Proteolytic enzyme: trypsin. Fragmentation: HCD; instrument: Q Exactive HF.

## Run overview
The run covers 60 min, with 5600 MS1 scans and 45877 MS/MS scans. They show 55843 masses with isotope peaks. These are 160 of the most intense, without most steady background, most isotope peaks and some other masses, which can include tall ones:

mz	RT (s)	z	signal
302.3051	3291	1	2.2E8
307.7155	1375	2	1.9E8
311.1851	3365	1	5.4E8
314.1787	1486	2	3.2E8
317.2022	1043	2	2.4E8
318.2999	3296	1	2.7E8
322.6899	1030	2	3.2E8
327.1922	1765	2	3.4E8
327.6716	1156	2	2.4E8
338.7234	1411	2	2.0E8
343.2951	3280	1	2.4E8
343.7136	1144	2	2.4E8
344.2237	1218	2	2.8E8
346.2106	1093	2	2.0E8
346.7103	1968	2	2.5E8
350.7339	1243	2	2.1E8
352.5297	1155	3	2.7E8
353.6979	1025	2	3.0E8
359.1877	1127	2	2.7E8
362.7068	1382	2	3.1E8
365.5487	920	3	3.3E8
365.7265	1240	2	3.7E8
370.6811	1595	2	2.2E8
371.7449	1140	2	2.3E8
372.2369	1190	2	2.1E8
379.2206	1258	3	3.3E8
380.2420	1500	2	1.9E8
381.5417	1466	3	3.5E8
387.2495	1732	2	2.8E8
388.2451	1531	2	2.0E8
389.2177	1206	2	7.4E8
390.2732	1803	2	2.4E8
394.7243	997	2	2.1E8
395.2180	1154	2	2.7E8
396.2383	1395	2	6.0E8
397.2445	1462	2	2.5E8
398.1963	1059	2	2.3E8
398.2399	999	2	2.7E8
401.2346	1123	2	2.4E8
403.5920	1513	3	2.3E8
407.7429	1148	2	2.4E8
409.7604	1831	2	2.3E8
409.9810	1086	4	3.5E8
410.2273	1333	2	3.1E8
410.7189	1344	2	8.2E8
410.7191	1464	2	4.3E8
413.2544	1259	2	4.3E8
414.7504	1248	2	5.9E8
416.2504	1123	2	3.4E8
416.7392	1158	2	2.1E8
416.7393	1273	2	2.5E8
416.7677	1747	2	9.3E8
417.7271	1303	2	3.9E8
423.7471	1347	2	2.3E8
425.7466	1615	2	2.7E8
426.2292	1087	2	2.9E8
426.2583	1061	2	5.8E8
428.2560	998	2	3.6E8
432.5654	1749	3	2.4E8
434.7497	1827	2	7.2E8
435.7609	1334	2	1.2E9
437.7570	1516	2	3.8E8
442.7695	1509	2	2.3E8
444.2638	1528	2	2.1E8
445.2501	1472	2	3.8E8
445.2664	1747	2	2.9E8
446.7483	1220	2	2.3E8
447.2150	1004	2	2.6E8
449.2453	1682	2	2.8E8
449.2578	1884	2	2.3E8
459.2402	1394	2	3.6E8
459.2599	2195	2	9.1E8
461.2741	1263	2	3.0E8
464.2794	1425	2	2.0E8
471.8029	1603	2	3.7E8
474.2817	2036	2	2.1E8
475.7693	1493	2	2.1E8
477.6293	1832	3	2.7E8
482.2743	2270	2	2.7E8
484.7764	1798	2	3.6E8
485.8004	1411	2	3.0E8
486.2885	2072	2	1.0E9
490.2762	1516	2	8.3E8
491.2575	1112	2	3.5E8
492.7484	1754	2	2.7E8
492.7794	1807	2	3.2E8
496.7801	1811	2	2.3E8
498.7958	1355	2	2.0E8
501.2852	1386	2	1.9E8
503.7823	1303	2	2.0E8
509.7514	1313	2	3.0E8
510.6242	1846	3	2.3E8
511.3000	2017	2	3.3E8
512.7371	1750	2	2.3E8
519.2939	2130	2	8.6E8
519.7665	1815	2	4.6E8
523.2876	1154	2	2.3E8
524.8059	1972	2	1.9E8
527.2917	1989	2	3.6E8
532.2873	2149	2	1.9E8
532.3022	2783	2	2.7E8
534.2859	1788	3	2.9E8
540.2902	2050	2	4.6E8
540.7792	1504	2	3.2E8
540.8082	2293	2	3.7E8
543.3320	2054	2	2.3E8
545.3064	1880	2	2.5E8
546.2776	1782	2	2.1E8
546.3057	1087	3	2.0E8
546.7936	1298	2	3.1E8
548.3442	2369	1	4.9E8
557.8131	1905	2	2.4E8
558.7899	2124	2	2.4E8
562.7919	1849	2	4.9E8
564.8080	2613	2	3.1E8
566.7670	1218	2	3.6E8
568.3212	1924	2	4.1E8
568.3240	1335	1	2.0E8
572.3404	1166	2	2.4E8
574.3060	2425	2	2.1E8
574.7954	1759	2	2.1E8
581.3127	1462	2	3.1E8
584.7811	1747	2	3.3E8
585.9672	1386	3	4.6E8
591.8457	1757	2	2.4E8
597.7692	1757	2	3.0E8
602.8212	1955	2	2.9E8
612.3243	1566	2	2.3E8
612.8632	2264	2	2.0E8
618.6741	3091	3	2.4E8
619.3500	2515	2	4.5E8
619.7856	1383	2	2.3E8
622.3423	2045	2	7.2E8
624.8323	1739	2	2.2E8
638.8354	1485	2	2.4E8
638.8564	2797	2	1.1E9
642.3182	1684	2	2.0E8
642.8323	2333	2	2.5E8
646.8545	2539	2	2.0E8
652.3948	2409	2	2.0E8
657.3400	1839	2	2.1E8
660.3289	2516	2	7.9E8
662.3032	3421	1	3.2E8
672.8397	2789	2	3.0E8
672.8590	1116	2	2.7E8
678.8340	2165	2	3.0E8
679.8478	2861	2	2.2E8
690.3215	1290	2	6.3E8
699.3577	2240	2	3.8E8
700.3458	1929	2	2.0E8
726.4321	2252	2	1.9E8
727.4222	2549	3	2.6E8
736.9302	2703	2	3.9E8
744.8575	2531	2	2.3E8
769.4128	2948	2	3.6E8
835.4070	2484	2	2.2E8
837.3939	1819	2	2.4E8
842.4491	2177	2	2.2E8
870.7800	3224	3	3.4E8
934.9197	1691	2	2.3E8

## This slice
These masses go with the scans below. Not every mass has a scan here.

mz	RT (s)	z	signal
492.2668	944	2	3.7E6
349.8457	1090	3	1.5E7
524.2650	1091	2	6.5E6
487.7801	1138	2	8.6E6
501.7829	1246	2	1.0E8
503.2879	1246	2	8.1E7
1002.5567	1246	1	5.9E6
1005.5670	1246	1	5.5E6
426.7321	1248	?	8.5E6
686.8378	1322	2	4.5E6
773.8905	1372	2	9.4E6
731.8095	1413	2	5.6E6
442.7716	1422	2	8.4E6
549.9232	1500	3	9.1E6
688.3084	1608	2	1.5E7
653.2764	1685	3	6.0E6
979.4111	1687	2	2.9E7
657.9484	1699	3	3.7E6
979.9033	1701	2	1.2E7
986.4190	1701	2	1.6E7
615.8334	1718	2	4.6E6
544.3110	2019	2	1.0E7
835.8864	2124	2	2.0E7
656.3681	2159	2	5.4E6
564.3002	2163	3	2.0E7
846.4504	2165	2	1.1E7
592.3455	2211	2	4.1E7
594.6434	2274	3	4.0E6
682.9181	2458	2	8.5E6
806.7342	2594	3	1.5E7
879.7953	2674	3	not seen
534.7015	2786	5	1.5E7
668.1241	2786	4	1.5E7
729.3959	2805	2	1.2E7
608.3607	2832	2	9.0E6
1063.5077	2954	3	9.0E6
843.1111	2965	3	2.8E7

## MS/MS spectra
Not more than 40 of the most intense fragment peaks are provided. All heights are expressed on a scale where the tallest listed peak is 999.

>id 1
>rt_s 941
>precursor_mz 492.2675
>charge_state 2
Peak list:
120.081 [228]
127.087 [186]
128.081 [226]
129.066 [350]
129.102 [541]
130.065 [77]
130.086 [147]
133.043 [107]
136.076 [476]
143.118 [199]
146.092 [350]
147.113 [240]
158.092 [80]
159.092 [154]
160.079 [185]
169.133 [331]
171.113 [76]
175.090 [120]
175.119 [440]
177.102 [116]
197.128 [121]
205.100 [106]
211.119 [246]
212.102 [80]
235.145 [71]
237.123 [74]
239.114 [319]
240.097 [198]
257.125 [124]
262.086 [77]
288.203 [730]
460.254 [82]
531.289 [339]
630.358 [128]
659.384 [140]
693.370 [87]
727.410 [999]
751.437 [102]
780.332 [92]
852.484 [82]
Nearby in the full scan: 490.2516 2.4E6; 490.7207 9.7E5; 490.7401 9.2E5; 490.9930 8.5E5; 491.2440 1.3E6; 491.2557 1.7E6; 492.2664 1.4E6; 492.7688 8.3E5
Annotation: 129.102 [y1-H2O]; 136.076 [Imm-Y]; 147.113 [y1]; 130.086 [y1-NH3]; 205.100 [a2]; 751.437 [y6]; 852.484 [y7]
Best hit: MTYAELKK
Assignment confidence: likely, 65%

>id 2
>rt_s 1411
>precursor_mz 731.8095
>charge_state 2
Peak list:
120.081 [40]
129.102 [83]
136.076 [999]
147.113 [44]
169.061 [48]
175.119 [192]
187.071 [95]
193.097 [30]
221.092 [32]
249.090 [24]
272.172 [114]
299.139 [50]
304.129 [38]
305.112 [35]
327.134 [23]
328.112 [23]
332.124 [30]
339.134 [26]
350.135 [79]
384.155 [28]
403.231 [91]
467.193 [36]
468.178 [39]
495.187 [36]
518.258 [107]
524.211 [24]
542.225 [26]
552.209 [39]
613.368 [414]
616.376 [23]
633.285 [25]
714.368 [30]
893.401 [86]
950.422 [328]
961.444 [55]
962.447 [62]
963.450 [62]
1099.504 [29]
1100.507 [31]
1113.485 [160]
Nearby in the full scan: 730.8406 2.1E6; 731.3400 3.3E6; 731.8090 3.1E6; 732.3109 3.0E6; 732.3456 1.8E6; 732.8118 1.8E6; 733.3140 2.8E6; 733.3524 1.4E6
Annotation: 136.076 [Imm-Y]; 950.422 [y8]; 175.119 [y1]; 1113.485 [y9]; 518.258 [y4]; 187.071 [b2]; 403.231 [y3]; 893.401 [y7]; 350.135 [b3]; 299.139 [internal-YY-CO]; 169.061 [b2-H2O]; 552.209 [b5-H2O]; 495.187 [b4-H2O]; 221.092 [internal-GY]; 193.097 [internal-GY-CO]; 332.124 [b3-H2O]; 384.155 [internal-GYY]; 633.285 [y5]; 328.112 [internal-PDD]; 327.134 [internal-YY]
Best hit: EGYYGYPDDVER
Assignment confidence: confident, 99%

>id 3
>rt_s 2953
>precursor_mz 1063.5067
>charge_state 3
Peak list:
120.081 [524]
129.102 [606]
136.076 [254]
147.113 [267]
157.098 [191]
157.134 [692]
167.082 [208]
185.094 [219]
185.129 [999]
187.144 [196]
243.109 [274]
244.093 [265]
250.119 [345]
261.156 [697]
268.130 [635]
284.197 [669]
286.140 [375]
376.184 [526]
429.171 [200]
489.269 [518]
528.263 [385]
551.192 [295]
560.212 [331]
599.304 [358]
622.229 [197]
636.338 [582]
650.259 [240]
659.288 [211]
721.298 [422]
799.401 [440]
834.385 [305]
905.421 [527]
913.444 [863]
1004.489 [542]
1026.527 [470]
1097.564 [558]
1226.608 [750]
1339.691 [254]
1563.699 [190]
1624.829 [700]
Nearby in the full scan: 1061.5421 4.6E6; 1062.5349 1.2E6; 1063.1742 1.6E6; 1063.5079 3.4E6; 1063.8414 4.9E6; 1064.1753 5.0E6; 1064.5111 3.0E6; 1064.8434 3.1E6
Annotation: 185.129 [b2]; 913.444 [y7]; 1226.608 [y10]; 1624.829 [y14]; 261.156 [y2]; 157.134 [a2]; 284.197 [b3]; 129.102 [y1-H2O]; 636.338 [y5]; 1097.564 [y9]; 1004.489 [b10]; 905.421 [b9]; 376.184 [y3]; 120.081 [Imm-F]; 489.269 [y4]; 1026.527 [y8]; 799.401 [y6]; 286.140 [internal-VAN[Deamidated]]; 599.304 [internal-PSTIEA]; 834.385 [b8]; 243.109 [internal-GAN]; 147.113 [y1]; 244.093 [internal-AN[Deamidated]G]; 136.076 [Imm-Y]; 1339.691 [y11]; 185.094 [internal-PS]; 167.082 [internal-PS-H2O]; 157.098 [internal-VG]; 1563.699 [b16]
Best hit: ALVAN[Deamidated]GC[Carbamidomethyl]FAVGEGANMPSTIEAINYFLDNK with an M+1 precursor
Assignment confidence: probable, 90%

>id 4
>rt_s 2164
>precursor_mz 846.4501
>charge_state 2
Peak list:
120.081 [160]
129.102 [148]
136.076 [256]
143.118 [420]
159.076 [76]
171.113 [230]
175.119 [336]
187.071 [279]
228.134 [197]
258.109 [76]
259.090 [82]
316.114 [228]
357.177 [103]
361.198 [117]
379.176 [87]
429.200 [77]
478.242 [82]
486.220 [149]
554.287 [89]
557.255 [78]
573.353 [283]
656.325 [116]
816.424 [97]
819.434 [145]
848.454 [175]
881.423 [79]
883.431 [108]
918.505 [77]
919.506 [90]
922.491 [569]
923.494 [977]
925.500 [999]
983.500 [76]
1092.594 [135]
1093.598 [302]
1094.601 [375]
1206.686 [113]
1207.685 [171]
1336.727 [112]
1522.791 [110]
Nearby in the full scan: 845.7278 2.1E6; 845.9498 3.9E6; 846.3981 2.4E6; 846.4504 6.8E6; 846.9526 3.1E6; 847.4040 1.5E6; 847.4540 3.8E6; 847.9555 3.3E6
Annotation: 923.494 [y7 iso1]; 922.491 [y7]; 143.118 [a2]; 1094.601 [y9 iso2]; 175.119 [y1]; 1093.598 [y9 iso1]; 573.353 [y4]; 171.113 [b2]; 316.114 [internal-GEE]; 228.134 [b3]; 848.454 [b9-H2O]; 486.220 [b5]; 1092.594 [y9]; 361.198 [y2]; 656.325 [b7]; 357.177 [b4]; 429.200 [internal-GEEL]
Best hit: AVGEELGIPHDLVWR with an M+1 precursor
Assignment confidence: confident, 99%

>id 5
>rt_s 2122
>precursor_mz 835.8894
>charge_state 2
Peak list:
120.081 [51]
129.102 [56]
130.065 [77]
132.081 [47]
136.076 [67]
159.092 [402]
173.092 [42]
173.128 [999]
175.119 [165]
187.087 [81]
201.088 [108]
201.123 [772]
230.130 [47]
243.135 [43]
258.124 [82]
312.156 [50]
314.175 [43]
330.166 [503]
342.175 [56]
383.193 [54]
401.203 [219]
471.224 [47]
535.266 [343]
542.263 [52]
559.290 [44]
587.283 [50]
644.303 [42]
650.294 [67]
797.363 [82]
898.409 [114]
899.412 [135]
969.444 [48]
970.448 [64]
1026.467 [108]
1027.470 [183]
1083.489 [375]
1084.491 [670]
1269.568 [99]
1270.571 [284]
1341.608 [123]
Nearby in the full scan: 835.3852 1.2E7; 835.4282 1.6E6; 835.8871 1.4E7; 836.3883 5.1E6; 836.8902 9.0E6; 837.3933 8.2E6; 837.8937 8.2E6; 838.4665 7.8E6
Annotation: 173.128 [a2]; 201.123 [b2]; 1084.491 [y10 iso1]; 330.166 [b3]; 159.092 [Imm-W]; 1083.489 [y10]; 535.266 [y4]; 1270.571 [y11 iso1]; 401.203 [b4]; 1027.470 [y9 iso1]; 175.119 [y1]; 899.412 [y7 iso1]; 898.409 [y7]; 1026.467 [y9]; 201.088 [internal-EA]; 1269.568 [y11]; 797.363 [y6]; 258.124 [internal-AW]; 650.294 [y5]; 970.448 [y8 iso1]; 383.193 [b4-H2O]; 120.081 [Imm-F]; 587.283 [b5]; 312.156 [b3-H2O]; 969.444 [y8]; 230.130 [internal-AW-CO]; 559.290 [a5]; 243.135 [internal-LE]; 173.092 [internal-AT]; 644.303 [b6]
Best hit: SLEAWGGATFDSC[Carbamidomethyl]LR with an M+1 precursor
Assignment confidence: confident, 99%

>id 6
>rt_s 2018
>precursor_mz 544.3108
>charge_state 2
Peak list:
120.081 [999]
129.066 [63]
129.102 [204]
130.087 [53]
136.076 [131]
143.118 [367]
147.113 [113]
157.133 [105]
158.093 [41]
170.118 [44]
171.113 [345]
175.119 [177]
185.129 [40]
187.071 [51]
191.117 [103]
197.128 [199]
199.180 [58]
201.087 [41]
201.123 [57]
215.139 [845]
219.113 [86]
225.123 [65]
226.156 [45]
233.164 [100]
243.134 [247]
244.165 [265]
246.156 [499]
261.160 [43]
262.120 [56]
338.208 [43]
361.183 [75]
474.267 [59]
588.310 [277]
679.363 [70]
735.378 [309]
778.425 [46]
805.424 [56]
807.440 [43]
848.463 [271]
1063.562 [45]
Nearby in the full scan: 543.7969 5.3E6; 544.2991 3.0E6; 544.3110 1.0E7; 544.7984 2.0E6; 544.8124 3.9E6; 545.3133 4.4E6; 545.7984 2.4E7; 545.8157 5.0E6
Annotation: 120.081 [Imm-F]; 143.118 [a2]; 171.113 [b2]; 244.165 [y2]; 129.102 [y1-H2O]; 147.113 [y1]; 130.087 [y1-NH3]; 226.156 [y2-H2O]
Best hit: VALGDAFGLPK
Assignment confidence: likely, 65%

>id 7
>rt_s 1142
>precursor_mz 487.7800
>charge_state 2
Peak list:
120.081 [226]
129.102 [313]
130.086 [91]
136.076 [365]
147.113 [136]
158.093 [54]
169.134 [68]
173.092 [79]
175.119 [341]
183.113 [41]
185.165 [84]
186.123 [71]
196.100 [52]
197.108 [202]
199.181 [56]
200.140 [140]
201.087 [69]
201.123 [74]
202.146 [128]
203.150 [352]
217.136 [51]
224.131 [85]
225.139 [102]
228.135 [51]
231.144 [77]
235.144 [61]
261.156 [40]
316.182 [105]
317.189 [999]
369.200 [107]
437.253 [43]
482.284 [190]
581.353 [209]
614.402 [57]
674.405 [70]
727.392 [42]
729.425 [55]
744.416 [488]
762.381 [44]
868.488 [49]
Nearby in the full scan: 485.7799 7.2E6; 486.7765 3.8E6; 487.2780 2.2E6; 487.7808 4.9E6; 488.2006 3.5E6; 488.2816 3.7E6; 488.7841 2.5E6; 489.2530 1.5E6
Annotation: 744.416 [y6]; 136.076 [Imm-Y]; 175.119 [y1]; 581.353 [y5]; 482.284 [y4]; 200.140 [a2]; 369.200 [y3]; 158.093 [y1-NH3]; 228.135 [b2]; 727.392 [y6-NH3]
Best hit: NIYVIGHR with an M+3 precursor
Assignment confidence: confident, 99%

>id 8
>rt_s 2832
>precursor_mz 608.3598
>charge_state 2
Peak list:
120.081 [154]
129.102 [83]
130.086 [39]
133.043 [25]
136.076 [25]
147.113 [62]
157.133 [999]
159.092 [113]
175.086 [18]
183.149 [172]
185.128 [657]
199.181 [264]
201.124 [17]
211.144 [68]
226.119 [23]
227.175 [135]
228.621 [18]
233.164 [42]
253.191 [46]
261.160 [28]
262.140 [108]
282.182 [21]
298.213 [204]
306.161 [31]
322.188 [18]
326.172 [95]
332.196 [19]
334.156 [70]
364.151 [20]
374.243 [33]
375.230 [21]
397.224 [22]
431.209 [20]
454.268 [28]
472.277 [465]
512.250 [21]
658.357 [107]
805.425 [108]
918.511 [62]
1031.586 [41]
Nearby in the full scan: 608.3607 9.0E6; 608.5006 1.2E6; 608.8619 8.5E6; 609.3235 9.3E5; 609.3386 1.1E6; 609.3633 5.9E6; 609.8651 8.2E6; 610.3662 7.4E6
Annotation: 157.133 [a2]; 185.128 [b2]; 472.277 [y4]; 199.181 [internal-IL-CO]; 298.213 [b3]; 183.149 [internal-PL-CO]; 120.081 [Imm-F]; 227.175 [internal-IL]; 159.092 [Imm-W]; 262.140 [y2]; 805.425 [y6]; 658.357 [y5]; 326.172 [internal-PLD]; 129.102 [y1-H2O]; 334.156 [internal-FW]; 211.144 [internal-PL]; 918.511 [y7]; 147.113 [y1]; 233.164 [internal-IF-CO]; 1031.586 [y8]; 130.086 [y1-NH3]; 374.243 [internal-LIF]; 306.161 [internal-FW-CO]; 261.160 [internal-IF]; 454.268 [y4-H2O]; 397.224 [internal-WPL]; 512.250 [internal-WPLD]; 431.209 [internal-FWP]
Best hit: AILIFWPLDK
Assignment confidence: confident, 99%

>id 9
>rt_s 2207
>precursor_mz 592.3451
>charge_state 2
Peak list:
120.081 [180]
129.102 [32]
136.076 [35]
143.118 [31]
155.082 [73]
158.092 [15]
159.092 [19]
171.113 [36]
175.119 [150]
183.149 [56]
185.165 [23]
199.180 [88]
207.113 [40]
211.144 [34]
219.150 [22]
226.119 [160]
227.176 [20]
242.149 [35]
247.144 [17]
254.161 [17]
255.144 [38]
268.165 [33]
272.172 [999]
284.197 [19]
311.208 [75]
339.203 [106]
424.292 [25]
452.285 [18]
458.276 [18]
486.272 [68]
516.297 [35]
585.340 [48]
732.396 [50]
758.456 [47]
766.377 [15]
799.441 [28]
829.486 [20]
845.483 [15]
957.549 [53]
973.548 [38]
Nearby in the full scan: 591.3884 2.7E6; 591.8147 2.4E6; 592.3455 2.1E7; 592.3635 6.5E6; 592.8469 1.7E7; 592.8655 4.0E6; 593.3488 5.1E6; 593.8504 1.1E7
Annotation: 272.172 [y2]; 120.081 [Imm-F]; 226.119 [internal-PGA]; 175.119 [y1]; 339.203 [b4]; 311.208 [a4]; 155.082 [internal-PG]; 486.272 [y4]; 183.149 [a2]; 732.396 [y6]; 585.340 [y5]; 255.144 [y2-NH3]; 973.548 [y9]; 242.149 [internal-GAL]; 211.144 [b2]; 268.165 [b3]; 424.292 [a5]; 219.150 [internal-FV-CO]; 452.285 [b5]; 247.144 [internal-FV]; 254.161 [y2-H2O]; 845.483 [y7]; 158.092 [y1-NH3]
Best hit: LPGALFVVDPR
Assignment confidence: confident, 99%

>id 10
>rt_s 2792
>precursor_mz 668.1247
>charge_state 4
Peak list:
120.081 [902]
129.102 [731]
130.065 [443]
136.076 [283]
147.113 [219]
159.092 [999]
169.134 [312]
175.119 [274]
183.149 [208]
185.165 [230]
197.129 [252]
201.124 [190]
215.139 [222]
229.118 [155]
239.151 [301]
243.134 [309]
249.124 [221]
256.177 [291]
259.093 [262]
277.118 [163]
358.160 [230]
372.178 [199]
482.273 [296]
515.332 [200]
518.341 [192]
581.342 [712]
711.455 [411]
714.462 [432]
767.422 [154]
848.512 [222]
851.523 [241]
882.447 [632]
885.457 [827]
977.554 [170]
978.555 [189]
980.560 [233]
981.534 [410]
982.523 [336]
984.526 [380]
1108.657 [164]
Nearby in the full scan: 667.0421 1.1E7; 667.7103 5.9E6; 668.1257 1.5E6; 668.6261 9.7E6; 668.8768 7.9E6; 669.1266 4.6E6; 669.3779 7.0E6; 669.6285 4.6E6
Annotation: 159.092 [Imm-W]; 120.081 [b2-NH3++]; 581.342 [b5]; 882.447 [b7]; 711.455 [y6]; 169.134 [internal-PV-CO]; 243.134 [internal-LE]; 239.151 [b2-NH3]; 482.273 [b4]; 256.177 [b2]; 175.119 [y1]; 259.093 [internal-EE]; 197.129 [internal-PV]; 358.160 [internal-EEV]; 215.139 [internal-LE-CO]; 848.512 [y7]; 515.332 [y4]; 372.178 [internal-LEE]; 201.124 [internal-EV-CO]; 978.555 [y8 iso1]; 977.554 [y8]; 229.118 [internal-EV]; 767.422 [b6]
Best hit: VRPEVWDVLEEVIKEHPVLLNR
Assignment confidence: confident, 99%

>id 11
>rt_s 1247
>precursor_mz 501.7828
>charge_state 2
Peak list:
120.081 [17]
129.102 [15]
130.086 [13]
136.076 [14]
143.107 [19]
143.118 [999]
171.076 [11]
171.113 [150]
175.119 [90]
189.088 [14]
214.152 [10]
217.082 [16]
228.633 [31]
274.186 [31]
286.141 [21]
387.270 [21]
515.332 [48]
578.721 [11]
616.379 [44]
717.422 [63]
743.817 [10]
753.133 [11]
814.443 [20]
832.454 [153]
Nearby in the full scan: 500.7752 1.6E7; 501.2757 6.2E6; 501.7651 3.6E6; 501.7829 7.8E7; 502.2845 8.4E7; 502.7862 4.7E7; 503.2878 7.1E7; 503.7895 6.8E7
Annotation: 143.118 [a2]; 832.454 [y7]; 171.113 [b2]; 175.119 [y1]; 717.422 [y6]; 515.332 [y4]; 616.379 [y5]; 274.186 [y2]; 387.270 [y3]; 286.141 [b3]; 814.443 [y7-H2O]; 217.082 [internal-DT]; 189.088 [internal-DT-CO]
Best hit: GIDTTQIVR
Assignment confidence: confident, 99%

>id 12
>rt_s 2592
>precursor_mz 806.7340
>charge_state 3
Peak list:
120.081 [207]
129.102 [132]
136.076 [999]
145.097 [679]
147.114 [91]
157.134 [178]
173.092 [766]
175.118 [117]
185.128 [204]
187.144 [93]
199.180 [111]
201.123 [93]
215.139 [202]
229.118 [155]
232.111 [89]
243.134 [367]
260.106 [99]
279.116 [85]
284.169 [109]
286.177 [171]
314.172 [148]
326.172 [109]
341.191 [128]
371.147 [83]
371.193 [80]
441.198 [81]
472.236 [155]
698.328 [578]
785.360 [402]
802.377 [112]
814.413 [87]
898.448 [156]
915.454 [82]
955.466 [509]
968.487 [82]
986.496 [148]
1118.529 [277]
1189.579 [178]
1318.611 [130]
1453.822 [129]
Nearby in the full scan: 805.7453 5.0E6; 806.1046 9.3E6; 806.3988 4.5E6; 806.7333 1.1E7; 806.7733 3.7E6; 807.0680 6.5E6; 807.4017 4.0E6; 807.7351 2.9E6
Annotation: 136.076 [Imm-Y]; 173.092 [b2]; 145.097 [a2]; 698.328 [y6]; 955.466 [y9]; 785.360 [y7]; 243.134 [internal-LE]; 1118.529 [y10]; 185.128 [internal-AL]; 215.139 [internal-LE-CO]; 157.134 [internal-AL-CO]; 1189.579 [y11]; 286.177 [b3]; 898.448 [y8]; 472.236 [y4]; 314.172 [internal-ALE]; 986.496 [b9]; 129.102 [y1-H2O]; 1318.611 [y12]; 341.191 [y3]; 802.377 [b7]; 284.169 [y2]; 260.106 [internal-C[Carbamidomethyl]V]; 201.123 [internal-LS]; 147.114 [y1]; 232.111 [internal-C[Carbamidomethyl]V-CO]; 915.454 [b8]; 968.487 [b9-H2O]; 371.193 [internal-LEQ]
Best hit: TALEQC[Carbamidomethyl]VLALEAYGLSPEMGHK with an M+1 precursor
Assignment confidence: confident, 99%

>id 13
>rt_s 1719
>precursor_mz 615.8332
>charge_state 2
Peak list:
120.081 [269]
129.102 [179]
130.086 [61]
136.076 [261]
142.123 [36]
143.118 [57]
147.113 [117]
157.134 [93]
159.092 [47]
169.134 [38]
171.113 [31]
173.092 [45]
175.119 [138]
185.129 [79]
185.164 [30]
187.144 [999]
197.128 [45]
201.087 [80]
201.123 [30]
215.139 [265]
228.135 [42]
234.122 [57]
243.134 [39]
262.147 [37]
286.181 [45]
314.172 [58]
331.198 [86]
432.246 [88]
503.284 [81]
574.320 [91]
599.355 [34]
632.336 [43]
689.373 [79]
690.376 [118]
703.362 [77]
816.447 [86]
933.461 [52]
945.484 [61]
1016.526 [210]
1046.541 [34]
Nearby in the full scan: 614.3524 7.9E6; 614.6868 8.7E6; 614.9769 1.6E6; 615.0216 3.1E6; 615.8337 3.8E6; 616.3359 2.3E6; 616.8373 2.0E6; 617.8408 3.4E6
Annotation: 187.144 [a2]; 215.139 [b2]; 1016.526 [y10]; 129.102 [y1-H2O]; 147.113 [y1]; 157.134 [internal-IA-CO]; 574.320 [y6]; 432.246 [y4]; 816.447 [y8]; 503.284 [y5]; 201.087 [internal-AE]; 185.129 [internal-IA]; 703.362 [y7]; 945.484 [y9]; 130.086 [y1-NH3]; 314.172 [internal-IAE]; 143.118 [internal-GL-CO]; 173.092 [internal-AE-CO]; 197.128 [b2-H2O]; 243.134 [internal-EL]; 171.113 [internal-GL]
Best hit: TIAELEAAGLDK
Assignment confidence: confident, 99%

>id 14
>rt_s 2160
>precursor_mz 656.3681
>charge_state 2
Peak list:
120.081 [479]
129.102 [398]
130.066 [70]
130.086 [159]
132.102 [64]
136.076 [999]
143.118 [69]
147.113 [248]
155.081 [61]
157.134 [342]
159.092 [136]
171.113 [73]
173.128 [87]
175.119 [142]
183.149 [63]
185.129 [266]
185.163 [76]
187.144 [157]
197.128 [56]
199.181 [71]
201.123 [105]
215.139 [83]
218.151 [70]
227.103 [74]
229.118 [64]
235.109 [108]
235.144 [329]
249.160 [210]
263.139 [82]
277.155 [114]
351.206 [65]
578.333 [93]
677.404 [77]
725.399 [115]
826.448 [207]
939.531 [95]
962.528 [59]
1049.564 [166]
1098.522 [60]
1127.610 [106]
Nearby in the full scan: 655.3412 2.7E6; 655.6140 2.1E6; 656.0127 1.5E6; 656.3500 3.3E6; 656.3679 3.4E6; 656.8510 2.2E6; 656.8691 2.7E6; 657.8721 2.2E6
Annotation: 120.081 [Imm-F]; 129.102 [y1-H2O]; 157.134 [a2]; 185.129 [b2]; 147.113 [y1]; 826.448 [y7]; 130.086 [y1-NH3]; 725.399 [y6]; 1127.610 [y10]; 939.531 [y8]; 578.333 [y5]
Best hit: LASTLTFGQFVK
Assignment confidence: confident, 99%

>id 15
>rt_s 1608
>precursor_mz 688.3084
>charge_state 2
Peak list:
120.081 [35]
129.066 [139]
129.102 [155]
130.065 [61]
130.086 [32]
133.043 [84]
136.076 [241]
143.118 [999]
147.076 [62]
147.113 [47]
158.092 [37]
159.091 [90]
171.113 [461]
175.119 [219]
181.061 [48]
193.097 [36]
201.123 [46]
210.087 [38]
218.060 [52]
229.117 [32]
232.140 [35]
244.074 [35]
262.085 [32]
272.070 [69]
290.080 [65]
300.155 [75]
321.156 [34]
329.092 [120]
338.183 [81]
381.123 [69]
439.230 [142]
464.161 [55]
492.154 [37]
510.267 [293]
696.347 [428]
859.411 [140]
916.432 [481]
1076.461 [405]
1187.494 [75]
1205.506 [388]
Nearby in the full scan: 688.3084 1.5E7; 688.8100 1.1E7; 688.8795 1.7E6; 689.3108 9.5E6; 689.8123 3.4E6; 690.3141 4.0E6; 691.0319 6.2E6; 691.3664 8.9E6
Annotation: 143.118 [a2]; 916.432 [y7]; 171.113 [b2]; 696.347 [y5]; 1076.461 [y8]; 1205.506 [y9]; 510.267 [y4]; 136.076 [Imm-Y]; 175.119 [y1]; 439.230 [y3]; 859.411 [y6]; 159.091 [Imm-W]; 133.043 [Imm-C(cam)]; 338.183 [y2]; 300.155 [b3]; 1187.494 [y9-H2O]; 381.123 [internal-C[Carbamidomethyl]GY]; 272.070 [internal-EC[Carbamidomethyl]-H2O]; 290.080 [internal-EC[Carbamidomethyl]]; 218.060 [internal-C[Carbamidomethyl]G]; 201.123 [internal-VE-CO]; 158.092 [y1-NH3]; 321.156 [y2-NH3]; 229.117 [internal-VE]; 262.085 [internal-EC[Carbamidomethyl]-CO]
Best hit: AVEC[Carbamidomethyl]GYWATYR
Assignment confidence: confident, 99%

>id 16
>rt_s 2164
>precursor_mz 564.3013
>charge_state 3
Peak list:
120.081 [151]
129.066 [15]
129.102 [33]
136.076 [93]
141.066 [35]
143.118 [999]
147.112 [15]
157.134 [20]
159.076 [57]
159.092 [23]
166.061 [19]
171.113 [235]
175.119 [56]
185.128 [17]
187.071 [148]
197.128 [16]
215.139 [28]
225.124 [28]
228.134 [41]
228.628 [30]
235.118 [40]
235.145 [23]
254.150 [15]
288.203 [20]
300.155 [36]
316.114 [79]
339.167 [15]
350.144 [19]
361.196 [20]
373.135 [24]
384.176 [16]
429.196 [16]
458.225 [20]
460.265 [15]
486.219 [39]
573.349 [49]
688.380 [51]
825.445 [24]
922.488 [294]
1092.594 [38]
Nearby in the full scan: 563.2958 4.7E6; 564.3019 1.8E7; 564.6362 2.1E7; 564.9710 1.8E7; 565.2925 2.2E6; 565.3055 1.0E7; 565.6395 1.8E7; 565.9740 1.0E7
Annotation: 143.118 [a2]; 922.488 [y7]; 171.113 [b2]; 187.071 [internal-GE]; 316.114 [internal-GEE]; 159.076 [internal-GE-CO]; 175.119 [y1]; 688.380 [y5]; 573.349 [y4]; 228.134 [b3]; 235.118 [internal-PH]; 486.219 [b5]; 1092.594 [y9]; 300.155 [internal-ELG]; 159.092 [Imm-W]; 458.225 [a5]; 361.196 [y2]; 350.144 [internal-PHD]; 429.196 [internal-GEEL]; 460.265 [y3]; 339.167 [b4-H2O]
Best hit: AVGEELGIPHDLVWR
Assignment confidence: confident, 99%

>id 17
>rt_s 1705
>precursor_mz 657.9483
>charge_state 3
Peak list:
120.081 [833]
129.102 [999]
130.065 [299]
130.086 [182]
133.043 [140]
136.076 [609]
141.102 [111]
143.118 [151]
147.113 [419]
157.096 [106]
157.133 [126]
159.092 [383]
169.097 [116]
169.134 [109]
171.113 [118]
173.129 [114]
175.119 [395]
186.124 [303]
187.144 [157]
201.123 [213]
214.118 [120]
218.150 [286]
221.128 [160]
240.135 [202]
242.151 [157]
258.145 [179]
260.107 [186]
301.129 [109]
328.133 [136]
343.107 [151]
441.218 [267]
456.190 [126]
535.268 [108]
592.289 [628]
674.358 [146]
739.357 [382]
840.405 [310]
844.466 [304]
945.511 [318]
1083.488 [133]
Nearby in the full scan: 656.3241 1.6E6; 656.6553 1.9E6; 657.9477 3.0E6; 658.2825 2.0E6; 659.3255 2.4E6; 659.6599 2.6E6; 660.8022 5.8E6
Annotation: 120.081 [Imm-F]; 592.289 [y5]; 175.119 [y1]; 159.092 [Imm-W]; 739.357 [y6]; 840.405 [y7]; 260.107 [b2]; 133.043 [Imm-C(cam)]; 1083.488 [y10]; 535.268 [y4]
Best hit: VC[Carbamidomethyl]AEEWNGGETFGC[Propionamide]SVR
Assignment confidence: possible, 40%

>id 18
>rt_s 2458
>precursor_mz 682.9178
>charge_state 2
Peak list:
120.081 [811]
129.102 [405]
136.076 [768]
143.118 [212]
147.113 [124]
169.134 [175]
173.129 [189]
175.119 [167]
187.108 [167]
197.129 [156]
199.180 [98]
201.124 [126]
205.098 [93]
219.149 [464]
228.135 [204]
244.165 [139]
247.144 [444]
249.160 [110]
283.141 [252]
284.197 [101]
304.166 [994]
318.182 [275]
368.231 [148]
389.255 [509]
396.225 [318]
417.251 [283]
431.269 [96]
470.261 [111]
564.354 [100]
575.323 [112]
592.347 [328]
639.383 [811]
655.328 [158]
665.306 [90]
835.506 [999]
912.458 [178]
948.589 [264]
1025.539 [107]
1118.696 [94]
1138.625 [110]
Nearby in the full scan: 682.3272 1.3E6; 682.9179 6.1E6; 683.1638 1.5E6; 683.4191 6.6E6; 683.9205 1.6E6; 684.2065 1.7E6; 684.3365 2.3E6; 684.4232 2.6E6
Annotation: 835.506 [y8]; 304.166 [b3]; 639.383 [y6]; 120.081 [Imm-F]; 389.255 [a4]; 219.149 [a2]; 247.144 [b2]; 129.102 [y1-H2O]; 592.347 [internal-PVPANL]; 396.225 [internal-PANL]; 417.251 [b4]; 318.182 [internal-FGI]; 948.589 [y9]; 283.141 [internal-PAN]; 228.135 [internal-NL]; 169.134 [internal-PV-CO]; 197.129 [internal-PV]; 244.165 [y2]; 147.113 [y1]; 284.197 [internal-GII]; 431.269 [internal-FGII]; 1118.696 [y11]; 205.098 [internal-FG]
Best hit: VFGIIPVPANLPK
Assignment confidence: confident, 99%

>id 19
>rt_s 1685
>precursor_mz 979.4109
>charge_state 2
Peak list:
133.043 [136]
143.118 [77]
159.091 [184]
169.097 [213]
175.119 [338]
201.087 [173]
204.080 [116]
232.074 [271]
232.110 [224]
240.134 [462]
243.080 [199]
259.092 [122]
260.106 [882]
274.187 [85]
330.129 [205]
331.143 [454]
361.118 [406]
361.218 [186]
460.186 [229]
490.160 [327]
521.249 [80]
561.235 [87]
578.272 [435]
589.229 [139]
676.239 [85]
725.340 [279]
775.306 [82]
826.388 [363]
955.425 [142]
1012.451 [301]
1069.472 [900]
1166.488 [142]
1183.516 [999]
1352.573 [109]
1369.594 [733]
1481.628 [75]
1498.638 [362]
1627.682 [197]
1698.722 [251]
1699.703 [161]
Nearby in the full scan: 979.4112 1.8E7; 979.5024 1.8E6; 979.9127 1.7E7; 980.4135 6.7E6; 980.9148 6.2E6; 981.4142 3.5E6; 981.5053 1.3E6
Annotation: 1183.516 [y11]; 1069.472 [y10]; 260.106 [b2]; 1369.594 [y12]; 331.143 [b3]; 578.272 [y5]; 361.118 [internal-C[Carbamidomethyl]AE]; 826.388 [y7]; 1498.638 [y13]; 175.119 [y1]; 490.160 [internal-C[Carbamidomethyl]AEE]; 1012.451 [y9]; 725.340 [y6]; 232.074 [internal-C[Carbamidomethyl]A]; 1698.722 [y15]; 460.186 [b4]; 232.110 [a2]; 330.129 [internal-AEE]; 1627.682 [y14]; 361.218 [y3]; 159.091 [Imm-W]; 201.087 [internal-AE]; 955.425 [y8]; 1166.488 [y11-NH3]; 589.229 [b5]; 133.043 [Imm-C(cam)]; 259.092 [internal-EE]; 204.080 [internal-C[Carbamidomethyl]A-CO]; 1352.573 [y12-NH3]; 561.235 [a5]; 274.187 [y2]; 775.306 [b6]; 521.249 [y4]
Best hit: VC[Carbamidomethyl]AEEWNGGETFGC[Carbamidomethyl]SVR
Assignment confidence: confident, 99%

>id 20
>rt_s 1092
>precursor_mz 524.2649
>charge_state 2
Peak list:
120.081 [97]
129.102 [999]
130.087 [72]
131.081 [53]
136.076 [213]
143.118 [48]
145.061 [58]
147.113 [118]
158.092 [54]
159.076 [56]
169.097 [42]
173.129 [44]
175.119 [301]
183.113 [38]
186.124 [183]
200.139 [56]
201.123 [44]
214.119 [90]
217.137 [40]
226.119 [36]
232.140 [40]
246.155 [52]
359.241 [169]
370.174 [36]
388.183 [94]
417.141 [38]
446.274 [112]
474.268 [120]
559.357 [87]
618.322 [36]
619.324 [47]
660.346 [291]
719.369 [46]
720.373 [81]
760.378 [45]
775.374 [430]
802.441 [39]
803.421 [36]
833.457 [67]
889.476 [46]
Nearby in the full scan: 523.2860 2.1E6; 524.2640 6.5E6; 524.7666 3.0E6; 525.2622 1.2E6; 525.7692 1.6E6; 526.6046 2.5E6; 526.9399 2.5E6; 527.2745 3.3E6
Annotation: 775.374 [y6]; 175.119 [y1]; 660.346 [y5]; 359.241 [y3]; 474.268 [y4]; 388.183 [b4]; 145.061 [b2]; 158.092 [y1-NH3]; 246.155 [y2]; 417.141 [internal-DWD]; 370.174 [b4-H2O]
Best hit: SGKDWDLAR
Assignment confidence: confident, 99%
Apparently also in the isolation window: GTSNELGTIR, 2+, precursor 524.28. Ions: 159.076 [b2]; 446.274 [y4]; 559.357 [y5]; 802.441 [y7]; 889.476 [y8]

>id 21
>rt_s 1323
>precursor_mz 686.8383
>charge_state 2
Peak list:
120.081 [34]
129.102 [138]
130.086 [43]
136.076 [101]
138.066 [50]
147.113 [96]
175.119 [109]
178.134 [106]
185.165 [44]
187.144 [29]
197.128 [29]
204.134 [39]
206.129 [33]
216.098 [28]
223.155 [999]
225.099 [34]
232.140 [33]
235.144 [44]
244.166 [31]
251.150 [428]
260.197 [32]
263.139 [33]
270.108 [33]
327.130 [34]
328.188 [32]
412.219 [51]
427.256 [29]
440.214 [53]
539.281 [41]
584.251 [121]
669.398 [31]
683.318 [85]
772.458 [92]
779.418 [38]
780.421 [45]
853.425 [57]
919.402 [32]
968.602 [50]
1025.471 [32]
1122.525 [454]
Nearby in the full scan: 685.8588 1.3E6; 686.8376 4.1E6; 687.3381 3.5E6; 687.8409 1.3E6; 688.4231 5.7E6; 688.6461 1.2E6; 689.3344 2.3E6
Annotation: 223.155 [a2]; 1122.525 [y11]; 251.150 [b2]; 129.102 [y1-H2O]; 584.251 [y5]; 136.076 [Imm-Y]; 147.113 [y1]; 683.318 [y6]; 853.425 [y8]; 440.214 [internal-PGDGI]; 130.086 [y1-NH3]; 539.281 [internal-PGDGIV]; 204.134 [y2]; 327.130 [internal-PGDG]; 270.108 [internal-PGD]; 1025.471 [y10]
Best hit: HIPGDGIVC[Carbamidomethyl]GYGK
Assignment confidence: confident, 99%

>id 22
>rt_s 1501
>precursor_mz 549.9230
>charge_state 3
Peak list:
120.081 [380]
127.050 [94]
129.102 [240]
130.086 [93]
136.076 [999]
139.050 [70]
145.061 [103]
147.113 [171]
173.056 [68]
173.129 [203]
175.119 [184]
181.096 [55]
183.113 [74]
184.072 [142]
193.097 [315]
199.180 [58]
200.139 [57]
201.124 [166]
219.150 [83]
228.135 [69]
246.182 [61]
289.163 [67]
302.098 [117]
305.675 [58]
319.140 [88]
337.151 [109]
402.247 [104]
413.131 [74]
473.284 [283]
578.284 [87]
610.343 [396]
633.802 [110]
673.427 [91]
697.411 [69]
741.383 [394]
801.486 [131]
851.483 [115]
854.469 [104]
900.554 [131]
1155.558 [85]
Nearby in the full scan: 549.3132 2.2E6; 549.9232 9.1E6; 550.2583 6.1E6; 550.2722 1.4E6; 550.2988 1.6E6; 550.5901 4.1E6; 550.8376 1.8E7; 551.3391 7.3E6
Annotation: 136.076 [Imm-Y]; 610.343 [y5]; 741.383 [y6]; 473.284 [y4]; 175.119 [y1]; 184.072 [b3-H2O]; 302.098 [internal-GDE]; 633.802 [y11-NH3++]; 854.469 [y7]; 402.247 [y3]; 145.061 [b2]; 127.050 [b2-H2O]; 578.284 [y10++]; 1155.558 [y10]; 228.135 [internal-IN]; 173.056 [internal-GD]; 289.163 [y2]; 305.675 [y5++]; 200.139 [internal-IN-CO]
Best hit: GSGYQGDEIMHAINR
Assignment confidence: confident, 99%

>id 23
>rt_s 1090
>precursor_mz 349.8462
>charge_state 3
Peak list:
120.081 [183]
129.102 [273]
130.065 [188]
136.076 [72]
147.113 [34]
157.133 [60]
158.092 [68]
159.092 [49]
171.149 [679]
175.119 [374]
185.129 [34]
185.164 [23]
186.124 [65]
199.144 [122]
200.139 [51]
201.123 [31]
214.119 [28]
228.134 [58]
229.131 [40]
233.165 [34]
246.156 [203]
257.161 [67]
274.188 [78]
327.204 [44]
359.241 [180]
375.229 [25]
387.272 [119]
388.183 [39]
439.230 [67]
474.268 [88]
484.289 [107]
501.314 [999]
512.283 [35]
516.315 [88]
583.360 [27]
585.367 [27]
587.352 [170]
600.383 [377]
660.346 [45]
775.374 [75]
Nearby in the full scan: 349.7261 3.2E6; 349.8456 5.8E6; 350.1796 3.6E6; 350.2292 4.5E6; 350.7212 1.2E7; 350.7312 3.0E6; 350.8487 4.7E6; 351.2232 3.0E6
The same neutral mass as scan 20, at another charge and at about the same time. The peaks in common include that scan's b4, y1, y2, y3, y4, y5 and y6.
Annotation: 175.119 [y1]; 246.156 [y2]; 359.241 [y3]; 474.268 [y4]; 775.374 [y6]; 158.092 [y1-NH3]; 159.092 [Imm-W]; 660.346 [y5]; 229.131 [y2-NH3]; 388.183 [b4]
Best hit: SGKDWDLAR
Assignment confidence: confident, 99%

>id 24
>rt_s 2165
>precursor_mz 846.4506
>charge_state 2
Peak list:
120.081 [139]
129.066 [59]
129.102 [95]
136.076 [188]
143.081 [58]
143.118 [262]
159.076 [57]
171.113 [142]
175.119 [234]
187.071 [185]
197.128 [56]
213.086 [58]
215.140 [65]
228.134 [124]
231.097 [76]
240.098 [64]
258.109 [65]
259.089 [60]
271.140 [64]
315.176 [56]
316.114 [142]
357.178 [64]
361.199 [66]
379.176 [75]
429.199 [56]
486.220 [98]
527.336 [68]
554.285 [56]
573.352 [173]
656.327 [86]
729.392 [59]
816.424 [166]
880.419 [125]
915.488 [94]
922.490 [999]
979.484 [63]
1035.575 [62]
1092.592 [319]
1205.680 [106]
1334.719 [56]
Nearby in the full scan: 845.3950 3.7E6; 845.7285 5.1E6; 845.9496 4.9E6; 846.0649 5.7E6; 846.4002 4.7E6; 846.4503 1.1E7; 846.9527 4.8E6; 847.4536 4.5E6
Annotation: 922.490 [y7]; 1092.592 [y9]; 143.118 [a2]; 175.119 [y1]; 187.071 [internal-GE]; 573.352 [y4]; 316.114 [internal-GEE]; 171.113 [b2]; 228.134 [b3]; 1205.680 [y10]; 486.220 [b5]; 656.327 [b7]; 361.199 [y2]; 357.178 [b4]; 1035.575 [y8]; 159.076 [internal-GE-CO]; 429.199 [internal-GEEL]; 1334.719 [y11]
Best hit: AVGEELGIPHDLVWR with an M+1 precursor
Assignment confidence: confident, 99%

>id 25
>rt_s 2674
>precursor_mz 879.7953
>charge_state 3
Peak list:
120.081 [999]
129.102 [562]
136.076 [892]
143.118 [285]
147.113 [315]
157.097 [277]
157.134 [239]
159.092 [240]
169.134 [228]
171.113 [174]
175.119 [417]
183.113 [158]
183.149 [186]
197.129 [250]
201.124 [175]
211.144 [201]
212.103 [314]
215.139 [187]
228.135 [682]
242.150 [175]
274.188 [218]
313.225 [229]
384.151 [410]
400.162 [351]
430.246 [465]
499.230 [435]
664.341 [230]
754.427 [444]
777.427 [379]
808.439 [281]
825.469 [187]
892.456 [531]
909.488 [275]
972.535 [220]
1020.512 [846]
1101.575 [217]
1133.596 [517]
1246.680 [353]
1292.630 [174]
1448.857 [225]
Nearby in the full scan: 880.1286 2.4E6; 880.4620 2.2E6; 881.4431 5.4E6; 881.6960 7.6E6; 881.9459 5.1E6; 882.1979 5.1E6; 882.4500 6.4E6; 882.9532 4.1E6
Annotation: 120.081 [Imm-F]; 1020.512 [y8]; 228.135 [internal-LN]; 892.456 [y7]; 1133.596 [y9]; 499.230 [b4]; 175.119 [y1]; 384.151 [internal-PNGD]; 777.427 [y6]; 1246.680 [y10]; 400.162 [b3]; 212.103 [internal-PN]; 808.439 [b7]; 909.488 [b8]; 197.129 [internal-VP]; 664.341 [y5]; 169.134 [internal-VP-CO]; 274.188 [y2]; 211.144 [internal-PL]; 183.149 [internal-PL-CO]; 201.124 [internal-VT]; 242.150 [internal-IQ]; 1292.630 [b12]; 183.113 [internal-VT-H2O]
Best hit: FDHVPLVTPNGDVLIQDLNFEVR
Assignment confidence: confident, 99%

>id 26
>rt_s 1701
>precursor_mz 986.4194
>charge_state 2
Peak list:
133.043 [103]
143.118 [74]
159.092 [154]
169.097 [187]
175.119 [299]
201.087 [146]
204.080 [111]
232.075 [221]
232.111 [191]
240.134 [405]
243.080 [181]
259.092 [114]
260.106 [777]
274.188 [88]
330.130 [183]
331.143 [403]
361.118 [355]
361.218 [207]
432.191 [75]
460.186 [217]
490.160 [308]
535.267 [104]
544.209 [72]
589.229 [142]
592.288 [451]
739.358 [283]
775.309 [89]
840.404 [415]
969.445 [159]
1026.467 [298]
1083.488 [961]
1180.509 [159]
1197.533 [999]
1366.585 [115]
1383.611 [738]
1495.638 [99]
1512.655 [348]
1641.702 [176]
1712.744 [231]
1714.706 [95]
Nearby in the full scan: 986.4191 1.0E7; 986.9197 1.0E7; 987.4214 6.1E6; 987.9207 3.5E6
Relative to scan 19, this peptide measures about 14.02 Da heavier. Shared peaks include scan 19's b2, b3, b4, b5, b6, y1, y2 and y3. Moved by the same mass: that scan's y4 to 535.267, y5 to 592.288, y6 to 739.358, y7 to 840.404, y8 to 969.445.
Annotation: 1197.533 [y11]; 1083.488 [y10]; 260.106 [b2]; 1383.611 [y12]; 592.288 [y5]; 840.404 [y7]; 331.143 [b3]; 361.118 [internal-C[Carbamidomethyl]AE]; 1512.655 [y13]; 490.160 [internal-C[Carbamidomethyl]AEE]; 175.119 [y1]; 1026.467 [y9]; 739.358 [y6]; 1712.744 [y15]; 232.075 [internal-C[Carbamidomethyl]A]; 460.186 [b4]; 361.218 [y3]; 232.111 [a2]; 330.130 [internal-AEE]; 1641.702 [y14]; 969.445 [y8]; 1180.509 [y11-NH3]; 159.092 [Imm-W]; 201.087 [internal-AE]; 589.229 [b5]; 1366.585 [y12-NH3]; 259.092 [internal-EE]; 204.080 [internal-C[Carbamidomethyl]A-CO]; 535.267 [y4]; 133.043 [Imm-C(cam)]; 1495.638 [y13-NH3]; 775.309 [b6]; 274.188 [y2]; 432.191 [a4]
Best hit: VC[Carbamidomethyl]AEEWNGGETFGC[Propionamide]SVR
Assignment confidence: probable, 90%

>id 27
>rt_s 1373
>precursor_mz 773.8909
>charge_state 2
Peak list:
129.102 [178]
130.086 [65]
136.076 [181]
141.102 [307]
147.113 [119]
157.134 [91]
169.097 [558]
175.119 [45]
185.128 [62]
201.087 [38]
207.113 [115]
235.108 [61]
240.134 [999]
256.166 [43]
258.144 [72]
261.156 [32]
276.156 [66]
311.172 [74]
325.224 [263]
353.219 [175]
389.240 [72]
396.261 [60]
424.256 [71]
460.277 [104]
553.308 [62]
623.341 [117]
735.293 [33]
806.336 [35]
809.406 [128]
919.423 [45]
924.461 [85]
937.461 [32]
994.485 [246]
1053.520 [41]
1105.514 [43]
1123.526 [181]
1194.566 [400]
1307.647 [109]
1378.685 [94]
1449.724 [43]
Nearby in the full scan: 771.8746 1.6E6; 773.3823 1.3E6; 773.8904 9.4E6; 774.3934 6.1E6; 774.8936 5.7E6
Annotation: 240.134 [b3]; 169.097 [b2]; 1194.566 [y11]; 141.102 [a2]; 325.224 [a4]; 994.485 [y9]; 1123.526 [y10]; 136.076 [Imm-Y]; 129.102 [y1-H2O]; 353.219 [b4]; 809.406 [y7]; 147.113 [y1]; 623.341 [y5]; 207.113 [internal-YA-CO]; 1307.647 [y12]; 460.277 [y4]; 1378.685 [y13]; 157.134 [internal-AI-CO]; 258.144 [y2-H2O]; 389.240 [y3]; 424.256 [b5]; 276.156 [y2]; 130.086 [y1-NH3]; 185.128 [internal-AI]; 235.108 [internal-YA]; 396.261 [a5]; 1449.724 [y14]; 256.166 [internal-AAI]; 1105.514 [y10-H2O]; 201.087 [internal-AE]; 937.461 [y8]
Best hit: PAAIAEGQGEYALEK
Assignment confidence: confident, 99%

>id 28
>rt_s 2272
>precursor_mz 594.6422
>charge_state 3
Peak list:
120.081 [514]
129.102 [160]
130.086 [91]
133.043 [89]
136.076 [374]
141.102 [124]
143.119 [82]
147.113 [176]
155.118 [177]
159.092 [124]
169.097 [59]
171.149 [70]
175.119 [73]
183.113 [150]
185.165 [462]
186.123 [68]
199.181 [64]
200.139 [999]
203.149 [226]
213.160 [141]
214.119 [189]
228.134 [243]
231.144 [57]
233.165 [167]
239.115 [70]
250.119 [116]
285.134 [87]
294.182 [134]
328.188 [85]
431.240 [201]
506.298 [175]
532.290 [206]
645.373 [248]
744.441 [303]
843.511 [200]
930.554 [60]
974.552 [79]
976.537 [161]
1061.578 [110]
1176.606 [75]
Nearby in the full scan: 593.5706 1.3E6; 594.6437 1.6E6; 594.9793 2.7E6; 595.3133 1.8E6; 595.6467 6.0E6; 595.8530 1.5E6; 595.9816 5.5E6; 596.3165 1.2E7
Annotation: 200.139 [a2]; 120.081 [Imm-F]; 185.165 [internal-IV-CO]; 136.076 [Imm-Y]; 744.441 [y6]; 645.373 [y5]; 228.134 [b2]; 532.290 [y4]; 431.240 [y3]; 843.511 [y7]; 214.119 [internal-VN]; 147.113 [y1]; 129.102 [y1-H2O]; 213.160 [internal-IV]; 294.182 [y2]; 1061.578 [y9]; 130.086 [y1-NH3]; 285.134 [internal-HF]; 974.552 [y8]; 1176.606 [y10]; 239.115 [internal-TH]; 186.123 [internal-VN-CO]
Best hit: NIVNYDSMVVLTHFK with an M+2 precursor
Assignment confidence: probable, 85%

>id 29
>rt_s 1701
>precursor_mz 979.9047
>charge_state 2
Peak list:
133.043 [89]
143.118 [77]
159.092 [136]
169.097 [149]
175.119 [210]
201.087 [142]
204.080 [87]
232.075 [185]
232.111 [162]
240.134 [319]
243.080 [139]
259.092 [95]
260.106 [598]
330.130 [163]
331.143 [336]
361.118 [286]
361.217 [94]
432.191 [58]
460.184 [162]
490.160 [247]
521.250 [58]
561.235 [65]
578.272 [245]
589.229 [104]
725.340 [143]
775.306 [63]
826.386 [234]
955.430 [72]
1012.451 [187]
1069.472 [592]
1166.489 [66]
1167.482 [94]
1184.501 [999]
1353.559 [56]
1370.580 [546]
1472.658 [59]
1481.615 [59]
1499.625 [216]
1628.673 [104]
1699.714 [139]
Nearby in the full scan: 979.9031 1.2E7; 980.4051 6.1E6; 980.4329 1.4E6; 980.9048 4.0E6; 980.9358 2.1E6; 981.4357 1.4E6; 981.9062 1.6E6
Against scan 19, this peptide measures about 0.99 Da heavier. Recurring here: that scan's y3, y4, y5, y6, y7, y8, y9 and y10. Moved by the same mass: that scan's y11 to 1184.501, y12 to 1370.580, y13 to 1499.625, y14 to 1628.673, y15 to 1699.714.
Annotation: 1184.501 [y11]; 260.106 [b2]; 1069.472 [y10]; 1370.580 [y12]; 331.143 [b3]; 361.118 [internal-C[Carbamidomethyl]AE]; 490.160 [internal-C[Carbamidomethyl]AEE]; 578.272 [y5]; 826.386 [y7]; 1499.625 [y13]; 175.119 [y1]; 1012.451 [y9]; 232.075 [internal-C[Carbamidomethyl]A]; 330.130 [internal-AEE]; 232.111 [a2]; 460.184 [b4]; 725.340 [y6]; 201.087 [internal-AE]; 1699.714 [y15]; 159.092 [Imm-W]; 589.229 [b5]; 1628.673 [y14]; 259.092 [internal-EE]; 361.217 [y3]; 1167.482 [y11-NH3]; 133.043 [Imm-C(cam)]; 204.080 [internal-C[Carbamidomethyl]A-CO]; 955.430 [y8]; 1166.489 [y11-H2O]; 561.235 [a5]; 775.306 [b6]; 1481.615 [y13-H2O]; 432.191 [a4]; 521.250 [y4]; 1353.559 [y12-NH3]
Best hit: VC[Carbamidomethyl]AEEWN[Deamidated]GGETFGC[Carbamidomethyl]SVR
Assignment confidence: confident, 99%

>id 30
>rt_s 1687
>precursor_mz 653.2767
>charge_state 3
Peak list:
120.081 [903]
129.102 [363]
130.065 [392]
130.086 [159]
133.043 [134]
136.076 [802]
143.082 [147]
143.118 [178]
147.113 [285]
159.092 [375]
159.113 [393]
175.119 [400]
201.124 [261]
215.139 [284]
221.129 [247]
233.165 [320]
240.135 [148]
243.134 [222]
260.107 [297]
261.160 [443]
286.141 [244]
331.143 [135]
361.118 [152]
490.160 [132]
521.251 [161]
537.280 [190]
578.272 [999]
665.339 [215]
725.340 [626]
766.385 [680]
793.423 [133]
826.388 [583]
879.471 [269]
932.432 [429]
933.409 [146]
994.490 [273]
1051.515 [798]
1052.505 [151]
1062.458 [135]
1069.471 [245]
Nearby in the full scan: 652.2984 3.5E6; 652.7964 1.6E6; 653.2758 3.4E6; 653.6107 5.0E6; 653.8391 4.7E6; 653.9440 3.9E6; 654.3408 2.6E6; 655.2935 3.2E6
The same neutral mass as scan 19, at another charge and at about the same time. The peaks in common include scan 19's b2, b3, y1, y4, y5, y6, y7 and y10.
Annotation: 578.272 [y5]; 120.081 [Imm-F]; 725.340 [y6]; 826.388 [y7]; 175.119 [y1]; 159.092 [Imm-W]; 260.107 [b2]; 1069.471 [y10]; 521.251 [y4]; 361.118 [internal-C[Carbamidomethyl]AE]; 331.143 [b3]; 133.043 [Imm-C(cam)]; 490.160 [internal-C[Carbamidomethyl]AEE]
Best hit: VC[Carbamidomethyl]AEEWNGGETFGC[Carbamidomethyl]SVR
Assignment confidence: confident, 99%

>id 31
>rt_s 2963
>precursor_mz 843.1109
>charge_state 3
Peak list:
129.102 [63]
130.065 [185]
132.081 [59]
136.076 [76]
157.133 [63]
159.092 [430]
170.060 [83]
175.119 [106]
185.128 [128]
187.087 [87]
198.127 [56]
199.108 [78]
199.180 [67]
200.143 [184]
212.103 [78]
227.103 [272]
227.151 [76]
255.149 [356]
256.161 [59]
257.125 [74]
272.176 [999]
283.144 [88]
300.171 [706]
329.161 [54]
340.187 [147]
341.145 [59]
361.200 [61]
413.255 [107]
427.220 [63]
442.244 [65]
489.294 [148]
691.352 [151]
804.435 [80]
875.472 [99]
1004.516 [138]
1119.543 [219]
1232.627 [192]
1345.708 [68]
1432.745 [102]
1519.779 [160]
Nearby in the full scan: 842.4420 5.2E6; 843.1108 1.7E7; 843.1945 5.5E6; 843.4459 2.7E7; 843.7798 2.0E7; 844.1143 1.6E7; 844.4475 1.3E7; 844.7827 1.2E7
Annotation: 272.176 [a2]; 300.171 [b2]; 159.092 [Imm-W]; 227.103 [internal-PE]; 1119.543 [y9]; 1232.627 [y10]; 1519.779 [y13]; 691.352 [y5]; 489.294 [y3]; 340.187 [internal-PEL]; 1004.516 [y8]; 185.128 [internal-IA]; 413.255 [b3]; 175.119 [y1]; 1432.745 [y12]; 875.472 [y7]; 804.435 [y6]; 199.108 [internal-PE-CO]; 212.103 [internal-NP]; 257.125 [internal-AAN]; 1345.708 [y11]; 157.133 [internal-IA-CO]; 427.220 [internal-PELS]; 361.200 [y2]; 341.145 [internal-NPE]
Best hit: WLIAANPELSSLIDEAISDKWR
Assignment confidence: confident, 99%

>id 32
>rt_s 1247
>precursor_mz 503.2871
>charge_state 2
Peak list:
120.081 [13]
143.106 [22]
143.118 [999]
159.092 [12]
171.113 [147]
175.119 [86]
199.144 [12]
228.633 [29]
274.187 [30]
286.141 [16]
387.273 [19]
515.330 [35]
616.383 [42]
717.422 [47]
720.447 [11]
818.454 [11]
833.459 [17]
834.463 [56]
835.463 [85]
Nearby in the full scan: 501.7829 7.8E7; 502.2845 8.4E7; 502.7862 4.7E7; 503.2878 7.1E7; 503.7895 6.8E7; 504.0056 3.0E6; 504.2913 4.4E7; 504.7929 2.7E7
Annotation: 143.118 [a2]; 171.113 [b2]; 175.119 [y1]; 717.422 [y6]; 616.383 [y5]; 515.330 [y4]; 274.187 [y2]; 387.273 [y3]; 286.141 [b3]
Best hit: GIDTTQIVR with an M+3 precursor
Assignment confidence: confident, 99%

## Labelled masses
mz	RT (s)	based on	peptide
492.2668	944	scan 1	MTYAELKK (uncertain)
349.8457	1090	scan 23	SGKDWDLAR
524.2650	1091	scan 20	SGKDWDLAR
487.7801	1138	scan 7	NIYVIGHR with an M+3 precursor
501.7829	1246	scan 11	GIDTTQIVR
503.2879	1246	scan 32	GIDTTQIVR with an M+3 precursor
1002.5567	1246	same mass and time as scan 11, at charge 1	GIDTTQIVR
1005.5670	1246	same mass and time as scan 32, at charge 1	GIDTTQIVR with an M+3 precursor
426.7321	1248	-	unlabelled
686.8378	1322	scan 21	HIPGDGIVC[Carbamidomethyl]GYGK
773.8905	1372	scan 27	PAAIAEGQGEYALEK
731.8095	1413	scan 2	EGYYGYPDDVER
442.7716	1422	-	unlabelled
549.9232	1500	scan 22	GSGYQGDEIMHAINR
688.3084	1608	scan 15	AVEC[Carbamidomethyl]GYWATYR
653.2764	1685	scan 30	VC[Carbamidomethyl]AEEWNGGETFGC[Carbamidomethyl]SVR
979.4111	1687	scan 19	VC[Carbamidomethyl]AEEWNGGETFGC[Carbamidomethyl]SVR
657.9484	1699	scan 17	VC[Carbamidomethyl]AEEWNGGETFGC[Propionamide]SVR (only a guess)
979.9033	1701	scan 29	VC[Carbamidomethyl]AEEWN[Deamidated]GGETFGC[Carbamidomethyl]SVR
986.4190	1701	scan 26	VC[Carbamidomethyl]AEEWNGGETFGC[Propionamide]SVR
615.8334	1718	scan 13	TIAELEAAGLDK
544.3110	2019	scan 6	VALGDAFGLPK (uncertain)
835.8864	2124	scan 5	SLEAWGGATFDSC[Carbamidomethyl]LR with an M+1 precursor
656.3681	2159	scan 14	LASTLTFGQFVK
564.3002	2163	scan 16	AVGEELGIPHDLVWR
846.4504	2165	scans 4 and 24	AVGEELGIPHDLVWR with an M+1 precursor
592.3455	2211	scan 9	LPGALFVVDPR
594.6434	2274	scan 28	NIVNYDSMVVLTHFK with an M+2 precursor
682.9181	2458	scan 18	VFGIIPVPANLPK
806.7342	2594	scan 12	TALEQC[Carbamidomethyl]VLALEAYGLSPEMGHK with an M+1 precursor
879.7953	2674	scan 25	FDHVPLVTPNGDVLIQDLNFEVR
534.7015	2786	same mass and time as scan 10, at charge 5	VRPEVWDVLEEVIKEHPVLLNR
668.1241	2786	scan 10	VRPEVWDVLEEVIKEHPVLLNR
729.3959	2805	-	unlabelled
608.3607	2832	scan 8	AILIFWPLDK
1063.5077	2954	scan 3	ALVAN[Deamidated]GC[Carbamidomethyl]FAVGEGANMPSTIEAINYFLDNK with an M+1 precursor
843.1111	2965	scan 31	WLIAANPELSSLIDEAISDKWR